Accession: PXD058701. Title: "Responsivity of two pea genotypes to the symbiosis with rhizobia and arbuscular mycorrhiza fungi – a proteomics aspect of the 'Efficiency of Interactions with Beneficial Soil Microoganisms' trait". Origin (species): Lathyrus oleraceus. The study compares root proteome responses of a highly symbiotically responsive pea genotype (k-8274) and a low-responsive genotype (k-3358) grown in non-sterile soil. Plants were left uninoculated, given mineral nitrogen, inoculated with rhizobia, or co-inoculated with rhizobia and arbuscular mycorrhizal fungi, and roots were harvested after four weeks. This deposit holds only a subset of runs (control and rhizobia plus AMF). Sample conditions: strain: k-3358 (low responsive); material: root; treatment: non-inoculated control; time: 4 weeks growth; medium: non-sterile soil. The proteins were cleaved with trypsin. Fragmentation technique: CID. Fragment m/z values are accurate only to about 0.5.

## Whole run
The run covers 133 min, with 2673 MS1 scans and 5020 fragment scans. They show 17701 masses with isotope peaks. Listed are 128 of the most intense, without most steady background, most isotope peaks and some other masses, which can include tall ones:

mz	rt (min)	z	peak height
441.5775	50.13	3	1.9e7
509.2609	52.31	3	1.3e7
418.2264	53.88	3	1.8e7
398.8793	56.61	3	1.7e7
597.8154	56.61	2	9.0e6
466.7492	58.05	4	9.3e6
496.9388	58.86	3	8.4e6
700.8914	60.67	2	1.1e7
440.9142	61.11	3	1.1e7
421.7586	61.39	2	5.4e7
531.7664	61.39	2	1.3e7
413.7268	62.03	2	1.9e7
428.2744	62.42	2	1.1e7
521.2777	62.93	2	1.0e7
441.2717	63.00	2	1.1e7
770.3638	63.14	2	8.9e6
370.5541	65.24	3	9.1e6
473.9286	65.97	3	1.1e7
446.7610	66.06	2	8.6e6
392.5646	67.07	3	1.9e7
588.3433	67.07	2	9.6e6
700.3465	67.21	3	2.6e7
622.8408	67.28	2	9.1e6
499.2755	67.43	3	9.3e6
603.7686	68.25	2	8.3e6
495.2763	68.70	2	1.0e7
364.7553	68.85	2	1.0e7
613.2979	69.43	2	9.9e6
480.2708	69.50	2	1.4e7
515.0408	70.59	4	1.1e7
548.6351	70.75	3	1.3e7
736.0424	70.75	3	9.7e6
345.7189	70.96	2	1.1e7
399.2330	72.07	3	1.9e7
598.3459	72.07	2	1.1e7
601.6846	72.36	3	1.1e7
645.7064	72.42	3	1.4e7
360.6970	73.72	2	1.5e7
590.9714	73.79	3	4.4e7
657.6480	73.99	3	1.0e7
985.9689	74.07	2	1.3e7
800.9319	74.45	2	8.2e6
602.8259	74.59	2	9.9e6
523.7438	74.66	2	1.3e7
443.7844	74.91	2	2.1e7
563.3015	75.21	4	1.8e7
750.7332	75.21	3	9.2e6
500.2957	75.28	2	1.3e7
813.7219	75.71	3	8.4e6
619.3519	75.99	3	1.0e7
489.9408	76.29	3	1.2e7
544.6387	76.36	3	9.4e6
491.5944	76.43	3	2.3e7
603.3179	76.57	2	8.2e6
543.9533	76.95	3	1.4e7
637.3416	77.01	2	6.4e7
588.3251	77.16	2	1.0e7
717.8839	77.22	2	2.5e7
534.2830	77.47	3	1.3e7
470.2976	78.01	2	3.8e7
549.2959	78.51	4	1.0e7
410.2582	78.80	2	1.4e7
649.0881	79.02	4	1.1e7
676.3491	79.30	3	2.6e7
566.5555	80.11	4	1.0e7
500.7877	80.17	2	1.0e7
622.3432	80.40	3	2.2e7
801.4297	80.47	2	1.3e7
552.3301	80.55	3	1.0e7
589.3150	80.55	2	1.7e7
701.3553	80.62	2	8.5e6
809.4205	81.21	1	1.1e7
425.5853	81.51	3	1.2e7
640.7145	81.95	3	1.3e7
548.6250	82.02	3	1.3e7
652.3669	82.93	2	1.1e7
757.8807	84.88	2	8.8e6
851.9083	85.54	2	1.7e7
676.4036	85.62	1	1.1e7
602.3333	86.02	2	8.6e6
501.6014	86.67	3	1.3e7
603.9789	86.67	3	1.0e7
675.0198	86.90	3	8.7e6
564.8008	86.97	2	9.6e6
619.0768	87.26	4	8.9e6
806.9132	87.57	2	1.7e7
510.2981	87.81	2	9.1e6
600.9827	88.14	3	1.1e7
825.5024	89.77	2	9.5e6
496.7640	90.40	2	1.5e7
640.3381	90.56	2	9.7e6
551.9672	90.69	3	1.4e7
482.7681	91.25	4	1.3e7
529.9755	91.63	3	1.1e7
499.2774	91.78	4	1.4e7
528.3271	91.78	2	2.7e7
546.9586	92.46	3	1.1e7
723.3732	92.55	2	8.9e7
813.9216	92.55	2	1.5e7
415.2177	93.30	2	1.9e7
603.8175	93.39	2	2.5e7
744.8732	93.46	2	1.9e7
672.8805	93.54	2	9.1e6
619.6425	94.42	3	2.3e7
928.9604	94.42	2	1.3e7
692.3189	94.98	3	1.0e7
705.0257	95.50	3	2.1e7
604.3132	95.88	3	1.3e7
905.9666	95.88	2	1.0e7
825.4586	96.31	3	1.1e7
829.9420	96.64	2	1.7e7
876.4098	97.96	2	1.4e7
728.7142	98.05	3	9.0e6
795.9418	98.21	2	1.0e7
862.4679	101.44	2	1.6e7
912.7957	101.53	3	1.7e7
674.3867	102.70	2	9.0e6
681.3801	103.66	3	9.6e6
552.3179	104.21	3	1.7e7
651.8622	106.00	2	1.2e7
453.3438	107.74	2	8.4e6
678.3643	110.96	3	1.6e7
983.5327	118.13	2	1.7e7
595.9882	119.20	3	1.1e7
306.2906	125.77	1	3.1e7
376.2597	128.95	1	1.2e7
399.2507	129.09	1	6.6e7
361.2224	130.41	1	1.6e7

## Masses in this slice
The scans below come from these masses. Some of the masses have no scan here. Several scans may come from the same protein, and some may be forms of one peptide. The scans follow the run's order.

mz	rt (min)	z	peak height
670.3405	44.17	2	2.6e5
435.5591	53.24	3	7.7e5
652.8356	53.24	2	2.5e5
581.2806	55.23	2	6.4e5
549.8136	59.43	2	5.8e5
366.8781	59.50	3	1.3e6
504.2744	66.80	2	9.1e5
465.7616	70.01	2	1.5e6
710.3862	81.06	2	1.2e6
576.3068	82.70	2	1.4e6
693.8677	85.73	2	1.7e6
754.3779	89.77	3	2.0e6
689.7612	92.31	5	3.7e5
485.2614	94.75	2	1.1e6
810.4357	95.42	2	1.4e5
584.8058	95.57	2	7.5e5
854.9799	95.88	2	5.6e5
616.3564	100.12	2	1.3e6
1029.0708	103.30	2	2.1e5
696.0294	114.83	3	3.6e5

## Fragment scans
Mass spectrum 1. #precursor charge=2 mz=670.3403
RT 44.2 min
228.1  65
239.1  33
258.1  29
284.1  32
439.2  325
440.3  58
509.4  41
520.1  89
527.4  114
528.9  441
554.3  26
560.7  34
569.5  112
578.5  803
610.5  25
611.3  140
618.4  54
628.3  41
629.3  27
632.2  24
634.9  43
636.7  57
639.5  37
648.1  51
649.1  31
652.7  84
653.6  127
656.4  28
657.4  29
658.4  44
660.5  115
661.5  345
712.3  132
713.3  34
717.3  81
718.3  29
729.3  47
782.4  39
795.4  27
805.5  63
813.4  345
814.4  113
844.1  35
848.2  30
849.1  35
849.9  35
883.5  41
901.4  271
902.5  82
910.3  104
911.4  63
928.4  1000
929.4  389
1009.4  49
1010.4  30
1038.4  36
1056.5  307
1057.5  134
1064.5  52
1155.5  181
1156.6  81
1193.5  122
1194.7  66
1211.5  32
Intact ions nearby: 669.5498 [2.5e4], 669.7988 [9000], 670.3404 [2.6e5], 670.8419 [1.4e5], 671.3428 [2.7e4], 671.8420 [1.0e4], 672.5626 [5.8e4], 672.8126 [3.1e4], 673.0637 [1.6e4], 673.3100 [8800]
Ions assigned:
  928.4 y8
  578.5 y10^2+
  528.9 y9^2+
  929.4 y8 isotope
  813.4 y7
  661.5 p-H2O^2+
  439.2 y3
  1056.5 y9
  901.4 b9
  1155.5 y10
  611.3 y5 or b6-NH3
  1057.5 y9 isotope
  712.3 y6
  1193.5 b11
  527.4 b5
  814.4 y7 isotope
  569.5 y10-H2O^2+
  910.3 y8-H2O
  902.5 b9 isotope
  1156.6 y10 isotope
  1194.7 b11 isotope
  440.3 y3 isotope
  1064.5 b10
  729.3 b7
  634.9 y11^2+
  509.4 b5-H2O
  628.3 b6
  883.5 b9-H2O
  1038.4 y9-H2O
  713.3 y6 isotope
  284.1 b3
  258.1 y2-H2O
  795.4 y7-H2O
  554.3 y4
  610.5 b6-H2O
Sequence: AIVKDTTGDYEK (firm)
Source protein: Annexin (KIW84_022274, A0A9D4YC37)

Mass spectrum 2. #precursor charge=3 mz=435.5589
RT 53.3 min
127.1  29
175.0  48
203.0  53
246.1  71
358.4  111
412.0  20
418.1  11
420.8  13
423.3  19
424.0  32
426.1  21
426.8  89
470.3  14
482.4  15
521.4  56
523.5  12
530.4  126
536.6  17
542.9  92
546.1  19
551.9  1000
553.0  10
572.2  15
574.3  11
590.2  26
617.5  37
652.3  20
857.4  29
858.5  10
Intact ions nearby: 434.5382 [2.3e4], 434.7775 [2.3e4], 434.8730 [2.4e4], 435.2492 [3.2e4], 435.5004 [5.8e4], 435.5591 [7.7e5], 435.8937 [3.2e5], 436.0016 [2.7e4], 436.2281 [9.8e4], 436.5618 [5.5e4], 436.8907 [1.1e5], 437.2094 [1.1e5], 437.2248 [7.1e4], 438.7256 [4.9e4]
Ions assigned:
  551.9 y10^2+
  530.4 b10^2+
  358.4 y6^2+
  542.9 y10-H2O^2+
  246.1 y2
  521.4 b10-H2O^2+
  203.0 b2
  175.0 a2
  617.5 y11^2+
  590.2 b6
Sequence: AMGTNDVRVDVK (firm)
Source protein: 60S ribosomal protein L31 (KIW84_070551, A0A9D4ZUL2)

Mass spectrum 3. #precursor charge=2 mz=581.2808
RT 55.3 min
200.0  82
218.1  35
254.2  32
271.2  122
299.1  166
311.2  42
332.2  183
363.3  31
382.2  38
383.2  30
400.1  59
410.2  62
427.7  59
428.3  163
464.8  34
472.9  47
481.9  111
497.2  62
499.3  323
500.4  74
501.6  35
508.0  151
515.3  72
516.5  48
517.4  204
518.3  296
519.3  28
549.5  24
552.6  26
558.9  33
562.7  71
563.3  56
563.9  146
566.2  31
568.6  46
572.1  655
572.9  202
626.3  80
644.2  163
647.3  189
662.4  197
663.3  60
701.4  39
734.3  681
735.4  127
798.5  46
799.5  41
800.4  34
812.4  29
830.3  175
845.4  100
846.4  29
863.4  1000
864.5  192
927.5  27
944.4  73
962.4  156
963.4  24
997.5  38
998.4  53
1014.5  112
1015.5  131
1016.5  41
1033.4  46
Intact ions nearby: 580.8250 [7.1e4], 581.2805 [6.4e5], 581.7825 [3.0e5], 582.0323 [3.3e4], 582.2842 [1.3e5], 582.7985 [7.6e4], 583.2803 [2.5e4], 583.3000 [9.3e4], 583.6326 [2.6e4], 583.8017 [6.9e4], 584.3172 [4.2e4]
Ions assigned:
  863.4 y7
  734.3 y6
  572.1 p-H2O^2+
  518.3 y4
  517.4 y9^2+
  864.5 y7 isotope
  647.3 y5
  332.2 y3
  830.3 b8
  299.1 b4
  644.2 b7
  962.4 y8
  1015.5 b10
  735.4 y6 isotope
  271.2 a4
  481.9 y8^2+
  845.4 y7-H2O
  200.0 b3
  626.3 b7-H2O
  515.3 b6
  410.2 b5-H2O
  497.2 b6-H2O
  998.4 b10-NH3
  1033.4 y9
  997.5 b10-H2O
  218.1 y2
  812.4 b8-H2O
  519.3 y4 isotope
  963.4 y8 isotope
Sequence: GAAVESEWNAK (firm)
Source protein: transketolase (KIW84_076434, A0A9D4VXU0)

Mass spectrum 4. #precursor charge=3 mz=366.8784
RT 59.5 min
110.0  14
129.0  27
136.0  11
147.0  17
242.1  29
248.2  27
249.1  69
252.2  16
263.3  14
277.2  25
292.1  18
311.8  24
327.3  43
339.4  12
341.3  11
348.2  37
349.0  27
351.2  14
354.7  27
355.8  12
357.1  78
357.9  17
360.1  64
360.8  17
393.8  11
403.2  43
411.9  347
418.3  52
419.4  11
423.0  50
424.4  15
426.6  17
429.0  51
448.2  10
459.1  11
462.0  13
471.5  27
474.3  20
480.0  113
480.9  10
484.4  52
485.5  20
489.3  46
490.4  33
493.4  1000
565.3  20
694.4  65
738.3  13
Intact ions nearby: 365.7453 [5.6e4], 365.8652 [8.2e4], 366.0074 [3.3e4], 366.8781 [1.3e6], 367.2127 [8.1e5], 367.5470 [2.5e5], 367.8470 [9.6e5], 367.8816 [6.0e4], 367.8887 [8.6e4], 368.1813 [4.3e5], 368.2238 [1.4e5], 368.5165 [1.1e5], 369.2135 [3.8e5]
Ions assigned:
  493.4 y8^2+
  411.9 y7^2+
  249.1 a2
  694.4 y6
  418.3 y4
  248.2 y2
  277.2 b2
  419.4 y4 isotope
Sequence: IYKEFGITK (firm)
Source protein: transketolase (KIW84_076434, A0A9D4VXU0)

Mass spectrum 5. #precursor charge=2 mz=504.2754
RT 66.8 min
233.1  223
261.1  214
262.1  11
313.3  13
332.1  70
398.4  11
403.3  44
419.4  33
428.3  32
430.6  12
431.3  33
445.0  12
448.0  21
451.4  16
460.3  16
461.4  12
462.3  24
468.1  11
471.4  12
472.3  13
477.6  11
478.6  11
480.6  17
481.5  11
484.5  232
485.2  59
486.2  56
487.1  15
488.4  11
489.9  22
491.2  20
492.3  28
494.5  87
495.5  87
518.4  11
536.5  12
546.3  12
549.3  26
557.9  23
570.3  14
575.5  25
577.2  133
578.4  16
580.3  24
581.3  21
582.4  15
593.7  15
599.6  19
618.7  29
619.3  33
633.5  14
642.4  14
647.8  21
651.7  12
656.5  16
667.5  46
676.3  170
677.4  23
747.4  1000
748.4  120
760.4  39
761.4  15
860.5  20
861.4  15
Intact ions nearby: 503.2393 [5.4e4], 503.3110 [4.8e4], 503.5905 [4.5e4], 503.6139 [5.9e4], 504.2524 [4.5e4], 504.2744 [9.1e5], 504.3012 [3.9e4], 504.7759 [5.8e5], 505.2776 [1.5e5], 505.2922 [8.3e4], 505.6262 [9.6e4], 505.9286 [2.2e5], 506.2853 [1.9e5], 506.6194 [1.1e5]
Ions assigned:
  747.4 y7
  233.1 a2
  261.1 b2
  676.3 y6
  577.2 y5
  748.4 y7 isotope
  332.1 b3
  403.3 a4
  431.3 b4
  462.3 y4
  677.4 y6 isotope
  578.4 y5 isotope
Sequence: FLAVDSVEK (firm)
Source protein: transketolase (KIW84_076434, A0A9D4VXU0)

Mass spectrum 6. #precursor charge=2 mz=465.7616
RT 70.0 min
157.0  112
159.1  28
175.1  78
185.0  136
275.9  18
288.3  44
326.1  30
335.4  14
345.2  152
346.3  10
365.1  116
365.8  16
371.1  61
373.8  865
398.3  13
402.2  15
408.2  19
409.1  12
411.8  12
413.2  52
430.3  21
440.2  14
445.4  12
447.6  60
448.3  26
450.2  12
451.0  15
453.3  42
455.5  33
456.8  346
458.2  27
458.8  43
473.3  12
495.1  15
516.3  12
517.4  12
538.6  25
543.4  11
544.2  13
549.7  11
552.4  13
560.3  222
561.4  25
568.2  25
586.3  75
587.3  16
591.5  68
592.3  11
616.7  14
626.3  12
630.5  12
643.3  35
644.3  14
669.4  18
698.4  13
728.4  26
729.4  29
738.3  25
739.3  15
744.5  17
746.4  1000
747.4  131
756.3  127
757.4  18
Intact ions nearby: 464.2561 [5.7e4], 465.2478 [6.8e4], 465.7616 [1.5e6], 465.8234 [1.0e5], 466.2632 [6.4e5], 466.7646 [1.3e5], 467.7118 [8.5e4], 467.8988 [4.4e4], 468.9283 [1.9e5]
Ions assigned:
  746.4 y6
  373.8 y6^2+
  456.8 p-H2O^2+
  560.3 y5
  345.2 y3
  185.0 b2
  747.4 y6 isotope
  756.3 b7
  157.0 y1-H2O or a2
  175.1 y1
  586.3 b5
  371.1 b3
  288.3 y2
  643.3 b6
  729.4 y6-NH3
  159.1 W immonium
  458.2 b4
  561.4 y5 isotope
  568.2 b5-H2O
  738.3 b7-H2O
  757.4 b7 isotope
  587.3 b5 isotope
  739.3 b7-H2O isotope
  644.3 b6 isotope
Sequence: AIWSQGIR (firm)
Source protein: 60S ribosomal protein L31 (KIW84_070551, A0A9D4ZUL2)

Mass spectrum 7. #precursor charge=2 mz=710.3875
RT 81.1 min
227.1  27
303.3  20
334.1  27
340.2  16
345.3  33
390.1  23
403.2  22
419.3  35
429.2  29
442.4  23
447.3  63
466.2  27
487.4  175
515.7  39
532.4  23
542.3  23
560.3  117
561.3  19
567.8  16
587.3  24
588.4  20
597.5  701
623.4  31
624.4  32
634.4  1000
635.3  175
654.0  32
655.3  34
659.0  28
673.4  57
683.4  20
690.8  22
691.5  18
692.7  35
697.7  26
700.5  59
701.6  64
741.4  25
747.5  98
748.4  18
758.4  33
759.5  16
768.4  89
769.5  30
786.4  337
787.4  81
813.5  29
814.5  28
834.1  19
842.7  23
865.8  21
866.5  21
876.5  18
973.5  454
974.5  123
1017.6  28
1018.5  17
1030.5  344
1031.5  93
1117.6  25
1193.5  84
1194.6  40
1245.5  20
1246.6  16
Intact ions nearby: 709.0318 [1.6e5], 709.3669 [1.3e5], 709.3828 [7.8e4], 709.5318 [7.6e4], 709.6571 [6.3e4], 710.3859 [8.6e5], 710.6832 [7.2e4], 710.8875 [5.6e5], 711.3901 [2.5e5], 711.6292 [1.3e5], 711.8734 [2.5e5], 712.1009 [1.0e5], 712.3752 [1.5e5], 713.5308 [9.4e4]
Ions assigned:
  634.4 y5
  597.5 y10^2+
  973.5 y8
  1030.5 y9
  786.4 b7
  487.4 y8^2+
  635.3 y5 isotope
  974.5 y8 isotope
  747.5 y6
  1031.5 y9 isotope
  768.4 b7-H2O
  1193.5 y10
  787.4 b7 isotope
  447.3 b4
  673.4 b6
  1194.6 y10 isotope
  419.3 a4
  655.3 b6-H2O
  758.4 a7
  654.0 y11^2+
  769.5 b7-H2O isotope
  429.2 b4-H2O
  466.2 y3
  227.1 b2
  1117.6 b10
  390.1 b3
  303.3 y2
  748.4 y6 isotope
Sequence: LLYGPEIPAYQR (firm)
Source protein: Malectin-like domain-containing protein (KIW84_045978, A0A9D5AUW1)

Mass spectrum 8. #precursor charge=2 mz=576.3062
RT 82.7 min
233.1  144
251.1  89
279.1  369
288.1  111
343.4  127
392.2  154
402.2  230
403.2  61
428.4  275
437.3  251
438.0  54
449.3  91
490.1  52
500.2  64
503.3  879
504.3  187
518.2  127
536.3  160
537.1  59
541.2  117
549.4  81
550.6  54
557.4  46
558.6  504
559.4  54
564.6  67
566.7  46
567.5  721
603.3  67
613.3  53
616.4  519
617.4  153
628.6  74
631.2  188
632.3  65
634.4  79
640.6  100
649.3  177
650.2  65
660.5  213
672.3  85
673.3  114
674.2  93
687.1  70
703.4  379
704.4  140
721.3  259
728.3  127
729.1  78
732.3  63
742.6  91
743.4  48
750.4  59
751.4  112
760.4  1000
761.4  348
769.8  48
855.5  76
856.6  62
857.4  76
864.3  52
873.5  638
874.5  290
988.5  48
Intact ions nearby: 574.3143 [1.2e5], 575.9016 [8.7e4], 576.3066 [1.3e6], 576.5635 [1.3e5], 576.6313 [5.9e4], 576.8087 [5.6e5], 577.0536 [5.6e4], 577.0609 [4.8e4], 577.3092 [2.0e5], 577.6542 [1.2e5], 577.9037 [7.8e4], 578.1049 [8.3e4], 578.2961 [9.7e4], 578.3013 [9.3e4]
Ions assigned:
  760.4 y7
  503.3 y4
  567.5 p-H2O^2+
  873.5 y8
  616.4 y5
  703.4 y6
  279.1 b2
  761.4 y7 isotope
  874.5 y8 isotope
  428.4 y8-H2O^2+
  437.3 y8^2+
  402.2 y3
  631.2 b6-H2O
  504.3 y4 isotope
  649.3 b6
  536.3 b5
  392.2 b3
  617.4 y5 isotope
  704.4 y6 isotope
  343.4 y6-H2O^2+
  518.2 b5-H2O
  288.1 y2
  449.3 b4
  251.1 a2
  855.5 y8-H2O
  650.2 b6 isotope
  632.3 b6-H2O isotope
  732.3 b7-H2O
  403.2 y3 isotope
  537.1 b5 isotope
  750.4 b7
  864.3 b8
  988.5 y9
Sequence: YDLGSITNLR (firm)
Source protein: Malectin-like domain-containing protein (KIW84_045978, A0A9D5AUW1)

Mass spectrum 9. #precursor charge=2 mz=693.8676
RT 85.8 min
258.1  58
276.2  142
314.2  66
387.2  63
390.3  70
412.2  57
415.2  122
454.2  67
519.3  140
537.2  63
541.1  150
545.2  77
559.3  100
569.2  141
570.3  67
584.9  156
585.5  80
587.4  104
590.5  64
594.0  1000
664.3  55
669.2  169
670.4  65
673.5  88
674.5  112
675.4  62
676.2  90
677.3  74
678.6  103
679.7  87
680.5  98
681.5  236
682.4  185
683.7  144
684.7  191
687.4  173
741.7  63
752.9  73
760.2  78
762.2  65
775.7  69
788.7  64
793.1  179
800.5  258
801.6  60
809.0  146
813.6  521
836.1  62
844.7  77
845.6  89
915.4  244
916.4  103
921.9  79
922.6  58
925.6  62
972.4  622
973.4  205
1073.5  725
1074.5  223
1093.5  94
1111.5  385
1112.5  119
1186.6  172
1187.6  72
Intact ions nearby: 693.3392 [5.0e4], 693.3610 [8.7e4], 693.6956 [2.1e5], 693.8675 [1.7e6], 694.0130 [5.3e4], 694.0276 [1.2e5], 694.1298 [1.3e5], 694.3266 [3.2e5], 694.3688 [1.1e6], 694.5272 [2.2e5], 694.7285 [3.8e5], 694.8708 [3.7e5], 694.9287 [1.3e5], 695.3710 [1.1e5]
Ions assigned:
  594.0 y11^2+
  1073.5 y10
  972.4 y9
  1111.5 b11
  800.5 y7
  915.4 y8
  1074.5 y10 isotope
  973.4 y9 isotope
  684.7 p-H2O^2+
  687.4 y6
  1186.6 y11
  276.2 y2
  519.3 y4
  415.2 b4
  1112.5 b11 isotope
  587.4 b6
  916.4 y8 isotope
  559.3 a6
  1093.5 b11-H2O
  1187.6 y11 isotope
  454.2 b5-H2O
  314.2 b3
  387.2 a4
  537.2 y10^2+
  925.6 b10
  801.6 y7 isotope
  258.1 y2-H2O
Sequence: SIITGDLPAGWEK (firm)
Source protein: transketolase (KIW84_076434, A0A9D4VXU0)

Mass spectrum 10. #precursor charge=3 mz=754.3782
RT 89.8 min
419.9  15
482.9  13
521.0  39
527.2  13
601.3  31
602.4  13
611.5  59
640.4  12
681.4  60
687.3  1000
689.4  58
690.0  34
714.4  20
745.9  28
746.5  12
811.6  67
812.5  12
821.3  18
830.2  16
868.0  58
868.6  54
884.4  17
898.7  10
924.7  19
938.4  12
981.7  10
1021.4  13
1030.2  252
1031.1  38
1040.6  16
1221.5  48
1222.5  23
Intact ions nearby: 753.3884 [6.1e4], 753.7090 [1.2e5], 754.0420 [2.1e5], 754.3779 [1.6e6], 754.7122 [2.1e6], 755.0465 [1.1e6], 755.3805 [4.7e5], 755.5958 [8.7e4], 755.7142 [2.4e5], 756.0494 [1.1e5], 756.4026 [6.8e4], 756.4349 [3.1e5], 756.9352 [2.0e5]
Ions assigned:
  687.3 y19^3+
  1030.2 y19^2+
  811.6 y15^2+
  611.5 y12^2+
  689.4 y13^2+
  868.0 y16^2+
  1221.5 y12
  521.0 b9^2+
  745.9 y14^2+
  1222.5 y12 isotope
Sequence: AMPNILMLRPADGNETAGAYR (firm)
Source protein: transketolase (KIW84_076434, A0A9D4VXU0)

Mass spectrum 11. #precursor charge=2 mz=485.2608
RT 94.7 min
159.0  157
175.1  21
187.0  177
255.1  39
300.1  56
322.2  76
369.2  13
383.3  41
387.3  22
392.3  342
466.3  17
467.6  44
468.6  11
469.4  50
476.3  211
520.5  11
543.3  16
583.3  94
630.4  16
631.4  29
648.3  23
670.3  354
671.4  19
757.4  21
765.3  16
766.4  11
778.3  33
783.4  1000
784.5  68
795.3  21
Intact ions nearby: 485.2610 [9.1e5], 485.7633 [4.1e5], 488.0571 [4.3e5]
Ions assigned:
  783.4 y6
  670.3 y5
  392.3 y6^2+
  476.3 p-H2O^2+
  187.0 b2
  159.0 a2
  583.3 y4
  322.2 y2
  784.5 y6 isotope
  300.1 b3
  469.4 y3
  383.3 y6-H2O^2+
  778.3 b7-NH3
  631.4 b6-NH3
  648.3 b6
  387.3 b4
  175.1 y1
  795.3 b7
  671.4 y5 isotope
  630.4 b6-H2O
  369.2 b4-H2O
Sequence: SVLSNFFR (firm)
Source protein: Malectin-like domain-containing protein (KIW84_045978, A0A9D5AUW1)

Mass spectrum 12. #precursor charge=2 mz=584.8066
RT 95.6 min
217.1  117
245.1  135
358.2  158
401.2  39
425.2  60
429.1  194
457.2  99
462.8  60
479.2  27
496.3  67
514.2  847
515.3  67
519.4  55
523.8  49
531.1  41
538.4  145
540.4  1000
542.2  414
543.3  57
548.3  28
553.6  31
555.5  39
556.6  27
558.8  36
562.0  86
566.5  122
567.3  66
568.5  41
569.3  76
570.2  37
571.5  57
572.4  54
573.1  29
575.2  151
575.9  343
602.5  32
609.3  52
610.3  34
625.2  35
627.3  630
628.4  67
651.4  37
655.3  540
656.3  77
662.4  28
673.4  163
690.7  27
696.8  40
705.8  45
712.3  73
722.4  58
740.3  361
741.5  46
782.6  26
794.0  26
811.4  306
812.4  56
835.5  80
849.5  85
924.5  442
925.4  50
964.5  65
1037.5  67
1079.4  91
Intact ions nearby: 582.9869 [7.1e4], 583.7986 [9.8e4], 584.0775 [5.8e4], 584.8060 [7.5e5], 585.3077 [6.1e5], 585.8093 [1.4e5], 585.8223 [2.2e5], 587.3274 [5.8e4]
Ions assigned:
  540.4 b10^2+
  514.2 y5
  627.3 y6
  655.3 b6
  924.5 y9
  542.2 b5
  740.3 y7
  575.9 p-H2O^2+
  811.4 y8
  429.1 b4
  358.2 b3
  245.1 b2
  217.1 a2
  457.2 y4
  1079.4 b10
  849.5 b8
  656.3 b6 isotope
  515.3 y5 isotope
  1037.5 y10
  628.4 y6 isotope
  964.5 b9
  462.8 y9^2+
  543.3 b5 isotope
  812.4 y8 isotope
  519.4 y10^2+
  609.3 y6-H2O
  925.4 y9 isotope
  741.5 y7 isotope
  401.2 a4
Sequence: MLLAILGHDDA (firm)
Source protein: Annexin (KIW84_022274, A0A9D4YC37)

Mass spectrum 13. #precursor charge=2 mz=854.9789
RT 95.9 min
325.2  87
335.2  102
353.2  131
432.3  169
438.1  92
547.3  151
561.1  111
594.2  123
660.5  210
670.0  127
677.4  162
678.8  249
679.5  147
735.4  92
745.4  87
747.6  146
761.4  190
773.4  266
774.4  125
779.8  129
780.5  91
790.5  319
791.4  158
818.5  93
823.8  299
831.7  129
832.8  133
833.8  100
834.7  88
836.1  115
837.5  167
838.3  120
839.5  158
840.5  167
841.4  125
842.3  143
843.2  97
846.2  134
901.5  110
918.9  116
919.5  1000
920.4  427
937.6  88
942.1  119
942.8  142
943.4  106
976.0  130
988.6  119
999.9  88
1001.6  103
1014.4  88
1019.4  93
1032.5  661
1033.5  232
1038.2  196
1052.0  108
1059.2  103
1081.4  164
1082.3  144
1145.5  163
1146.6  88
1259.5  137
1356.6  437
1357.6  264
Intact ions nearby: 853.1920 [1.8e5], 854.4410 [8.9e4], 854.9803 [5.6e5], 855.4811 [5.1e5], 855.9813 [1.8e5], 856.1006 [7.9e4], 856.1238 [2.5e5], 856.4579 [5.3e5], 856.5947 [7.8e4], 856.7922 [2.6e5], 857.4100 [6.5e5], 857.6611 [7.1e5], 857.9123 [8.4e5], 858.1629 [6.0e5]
Ions assigned:
  919.5 y9
  1032.5 y10
  1356.6 y13
  920.4 y9 isotope
  790.5 b7
  773.4 b7-NH3
  1357.6 y13 isotope
  1033.5 y10 isotope
  660.5 b6-NH3
  761.4 y7
  432.3 y4 or b4-H2O
  1145.5 y11
  677.4 b6
  791.4 b7 isotope
  547.3 b5-NH3
  846.2 p-H2O^2+
  353.2 b3
  774.4 b7-NH3 isotope
  901.5 y9-H2O
  335.2 b3-H2O
  735.4 y14^2+
  1146.6 y11 isotope
  325.2 a3
Sequence: [-17.0265]-QKLPNLLGTSIEGVEK (firm)
Source protein: transketolase (KIW84_076434, A0A9D4VXU0)

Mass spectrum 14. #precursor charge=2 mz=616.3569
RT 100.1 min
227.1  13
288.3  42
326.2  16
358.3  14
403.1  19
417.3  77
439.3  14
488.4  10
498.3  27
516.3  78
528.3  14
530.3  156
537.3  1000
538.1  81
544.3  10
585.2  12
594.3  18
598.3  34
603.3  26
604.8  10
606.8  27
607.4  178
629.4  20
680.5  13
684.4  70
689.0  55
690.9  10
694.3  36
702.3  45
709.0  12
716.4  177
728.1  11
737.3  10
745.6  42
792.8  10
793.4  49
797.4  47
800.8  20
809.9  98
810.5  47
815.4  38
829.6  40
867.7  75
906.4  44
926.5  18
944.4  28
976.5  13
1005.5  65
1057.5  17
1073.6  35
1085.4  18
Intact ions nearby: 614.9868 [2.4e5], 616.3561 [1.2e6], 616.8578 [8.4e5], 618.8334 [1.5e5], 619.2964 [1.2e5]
Ions assigned:
  537.3 y9^2+
  607.4 p-H2O^2+
  716.4 y6
  530.3 y4
  516.3 b5
  417.3 y3
  684.4 b7-H2O
  797.4 b8-H2O
  702.3 b7
  288.3 y2
  829.6 y7
  815.4 b8
  1073.6 y9
  944.4 b9
  498.3 b5-H2O
  603.3 b6
Sequence: GTPFISVIELR (firm)
Source protein: Malectin-like domain-containing protein (KIW84_045978, A0A9D5AUW1)

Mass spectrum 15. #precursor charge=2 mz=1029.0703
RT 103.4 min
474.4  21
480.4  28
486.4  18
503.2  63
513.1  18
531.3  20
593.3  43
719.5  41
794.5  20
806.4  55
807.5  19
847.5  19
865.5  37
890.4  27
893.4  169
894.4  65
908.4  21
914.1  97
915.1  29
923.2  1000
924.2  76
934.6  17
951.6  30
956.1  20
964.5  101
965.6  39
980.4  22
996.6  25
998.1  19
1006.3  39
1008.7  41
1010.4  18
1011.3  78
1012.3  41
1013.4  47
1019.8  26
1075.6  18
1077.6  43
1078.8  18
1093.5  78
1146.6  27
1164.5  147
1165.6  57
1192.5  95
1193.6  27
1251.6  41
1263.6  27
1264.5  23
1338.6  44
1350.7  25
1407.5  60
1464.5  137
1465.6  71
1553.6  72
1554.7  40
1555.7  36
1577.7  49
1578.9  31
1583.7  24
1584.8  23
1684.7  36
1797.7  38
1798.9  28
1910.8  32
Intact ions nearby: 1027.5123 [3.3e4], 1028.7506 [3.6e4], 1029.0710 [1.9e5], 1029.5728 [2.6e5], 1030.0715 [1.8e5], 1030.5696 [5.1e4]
Ions assigned:
  923.2 y19^2+
  893.4 y8
  1164.5 b13
  1464.5 y15
  964.5 y9
  914.1 y19-H2O^2+
  1192.5 y11
  1093.5 b12
  1465.6 y15 isotope
  894.4 y8 isotope
  1407.5 y14
  1165.6 b13 isotope
  806.4 y7
  1577.7 y16
  1338.6 b15
  1077.6 y10
  593.3 b6
  719.5 y6
  1251.6 b14
  965.6 y9 isotope
  1797.7 b19
  865.5 b10
  1684.7 b18
  1910.8 b20
  480.4 b5
  1798.9 b19 isotope
  1193.6 y11 isotope
  1146.6 b13-H2O
  1263.6 y12
  1350.7 y13
  1583.7 b17
  1264.5 y12 isotope
  1584.8 b17 isotope
  980.4 b11
  474.4 y4
  794.5 b9
  847.5 b10-H2O
  807.5 y7 isotope
  1075.6 b12-H2O
  1078.8 y10 isotope
Sequence: VLPGLLGGSADLASSNMTLLK (fair); alternatively VLPGLIGGSADLASSNMTLLK (speculative)
Mass alone cannot separate the I and L versions.
Source protein: transketolase (KIW84_076434, A0A9D4VXU0)

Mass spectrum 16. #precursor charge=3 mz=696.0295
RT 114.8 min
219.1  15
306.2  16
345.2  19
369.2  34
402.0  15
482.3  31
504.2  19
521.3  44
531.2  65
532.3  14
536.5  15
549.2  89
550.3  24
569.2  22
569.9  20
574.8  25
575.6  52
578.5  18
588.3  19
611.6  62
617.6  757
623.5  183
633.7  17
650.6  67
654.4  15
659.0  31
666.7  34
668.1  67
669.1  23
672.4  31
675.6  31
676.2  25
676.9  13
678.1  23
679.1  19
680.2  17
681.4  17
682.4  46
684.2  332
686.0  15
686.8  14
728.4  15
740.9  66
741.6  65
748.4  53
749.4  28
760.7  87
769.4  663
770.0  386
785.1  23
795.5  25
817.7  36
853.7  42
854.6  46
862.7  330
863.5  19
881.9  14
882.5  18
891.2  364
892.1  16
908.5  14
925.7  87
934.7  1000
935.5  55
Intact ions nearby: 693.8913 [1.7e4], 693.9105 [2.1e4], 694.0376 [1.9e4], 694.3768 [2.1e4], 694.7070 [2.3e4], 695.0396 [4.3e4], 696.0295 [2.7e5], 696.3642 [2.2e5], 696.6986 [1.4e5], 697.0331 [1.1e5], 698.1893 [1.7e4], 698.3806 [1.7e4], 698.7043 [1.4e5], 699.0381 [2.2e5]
Ions assigned:
  934.7 y17^2+
  769.4 y14^2+
  891.2 y16^2+
  862.7 y15^2+
  623.5 y17^3+
  549.2 b5
  760.7 y14-H2O^2+
  925.7 y17-H2O^2+
  740.9 y13^2+
  531.2 b5-H2O
  682.4 y6
  369.2 y3
  482.3 y4
  795.5 y7
  550.3 b5 isotope
  532.3 b5-H2O isotope
Sequence: AFSGWGTNEDLIISILGHR (firm)
Source protein: Annexin (KIW84_022274, A0A9D4YC37)

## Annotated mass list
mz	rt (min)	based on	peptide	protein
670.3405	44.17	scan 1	AIVKDTTGDYEK	Annexin (A0A9D4YC37)
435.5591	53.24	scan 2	AMGTNDVRVDVK	60S ribosomal protein L31 (A0A9D4ZUL2)
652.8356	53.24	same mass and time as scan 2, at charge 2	AMGTNDVRVDVK	60S ribosomal protein L31 (A0A9D4ZUL2)
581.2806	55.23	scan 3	GAAVESEWNAK	transketolase (A0A9D4VXU0)
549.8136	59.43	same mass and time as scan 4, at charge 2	IYKEFGITK	transketolase (A0A9D4VXU0)
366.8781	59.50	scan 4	IYKEFGITK	transketolase (A0A9D4VXU0)
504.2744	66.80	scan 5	FLAVDSVEK	transketolase (A0A9D4VXU0)
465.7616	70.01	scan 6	AIWSQGIR	60S ribosomal protein L31 (A0A9D4ZUL2)
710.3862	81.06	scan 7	LLYGPEIPAYQR	Malectin-like domain-containing protein (A0A9D5AUW1)
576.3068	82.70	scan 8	YDLGSITNLR	Malectin-like domain-containing protein (A0A9D5AUW1)
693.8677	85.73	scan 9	SIITGDLPAGWEK	transketolase (A0A9D4VXU0)
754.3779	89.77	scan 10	AMPNILMLRPADGNETAGAYR	transketolase (A0A9D4VXU0)
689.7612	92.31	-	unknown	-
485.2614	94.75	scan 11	SVLSNFFR	Malectin-like domain-containing protein (A0A9D5AUW1)
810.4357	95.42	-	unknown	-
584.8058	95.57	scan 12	MLLAILGHDDA	Annexin (A0A9D4YC37)
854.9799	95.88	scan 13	[-17.0265]-QKLPNLLGTSIEGVEK	transketolase (A0A9D4VXU0)
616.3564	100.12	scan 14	GTPFISVIELR	Malectin-like domain-containing protein (A0A9D5AUW1)
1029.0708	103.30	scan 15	VLPGLLGGSADLASSNMTLLK (I or L uncertain)	transketolase (A0A9D4VXU0)
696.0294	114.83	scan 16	AFSGWGTNEDLIISILGHR	Annexin (A0A9D4YC37)

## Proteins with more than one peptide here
- Scans 1, 12 and 16: 3 peptides of Annexin (KIW84_022274, A0A9D4YC37). These scans cover residues 23-41 and 294-316 of its 316 residues.
- Scans 2 and 6: 2 peptides of 60S ribosomal protein L31 (KIW84_070551, A0A9D4ZUL2). These scans cover residues 102-113 and 117-124 of its 174 residues.
- Scans 3, 4, 5, 9, 10, 13 and 15: 7 peptides of transketolase (KIW84_076434, A0A9D4VXU0). These scans cover residues 87-95, 377-387, 404-416, 444-464, 559-579, 596-611 and 719-727 of its 738 residues.
- Scans 7, 8, 11 and 14: 4 peptides of Malectin-like domain-containing protein (KIW84_045978, A0A9D5AUW1). These scans cover residues 164-174, 188-205 and 301-312 of its 496 residues.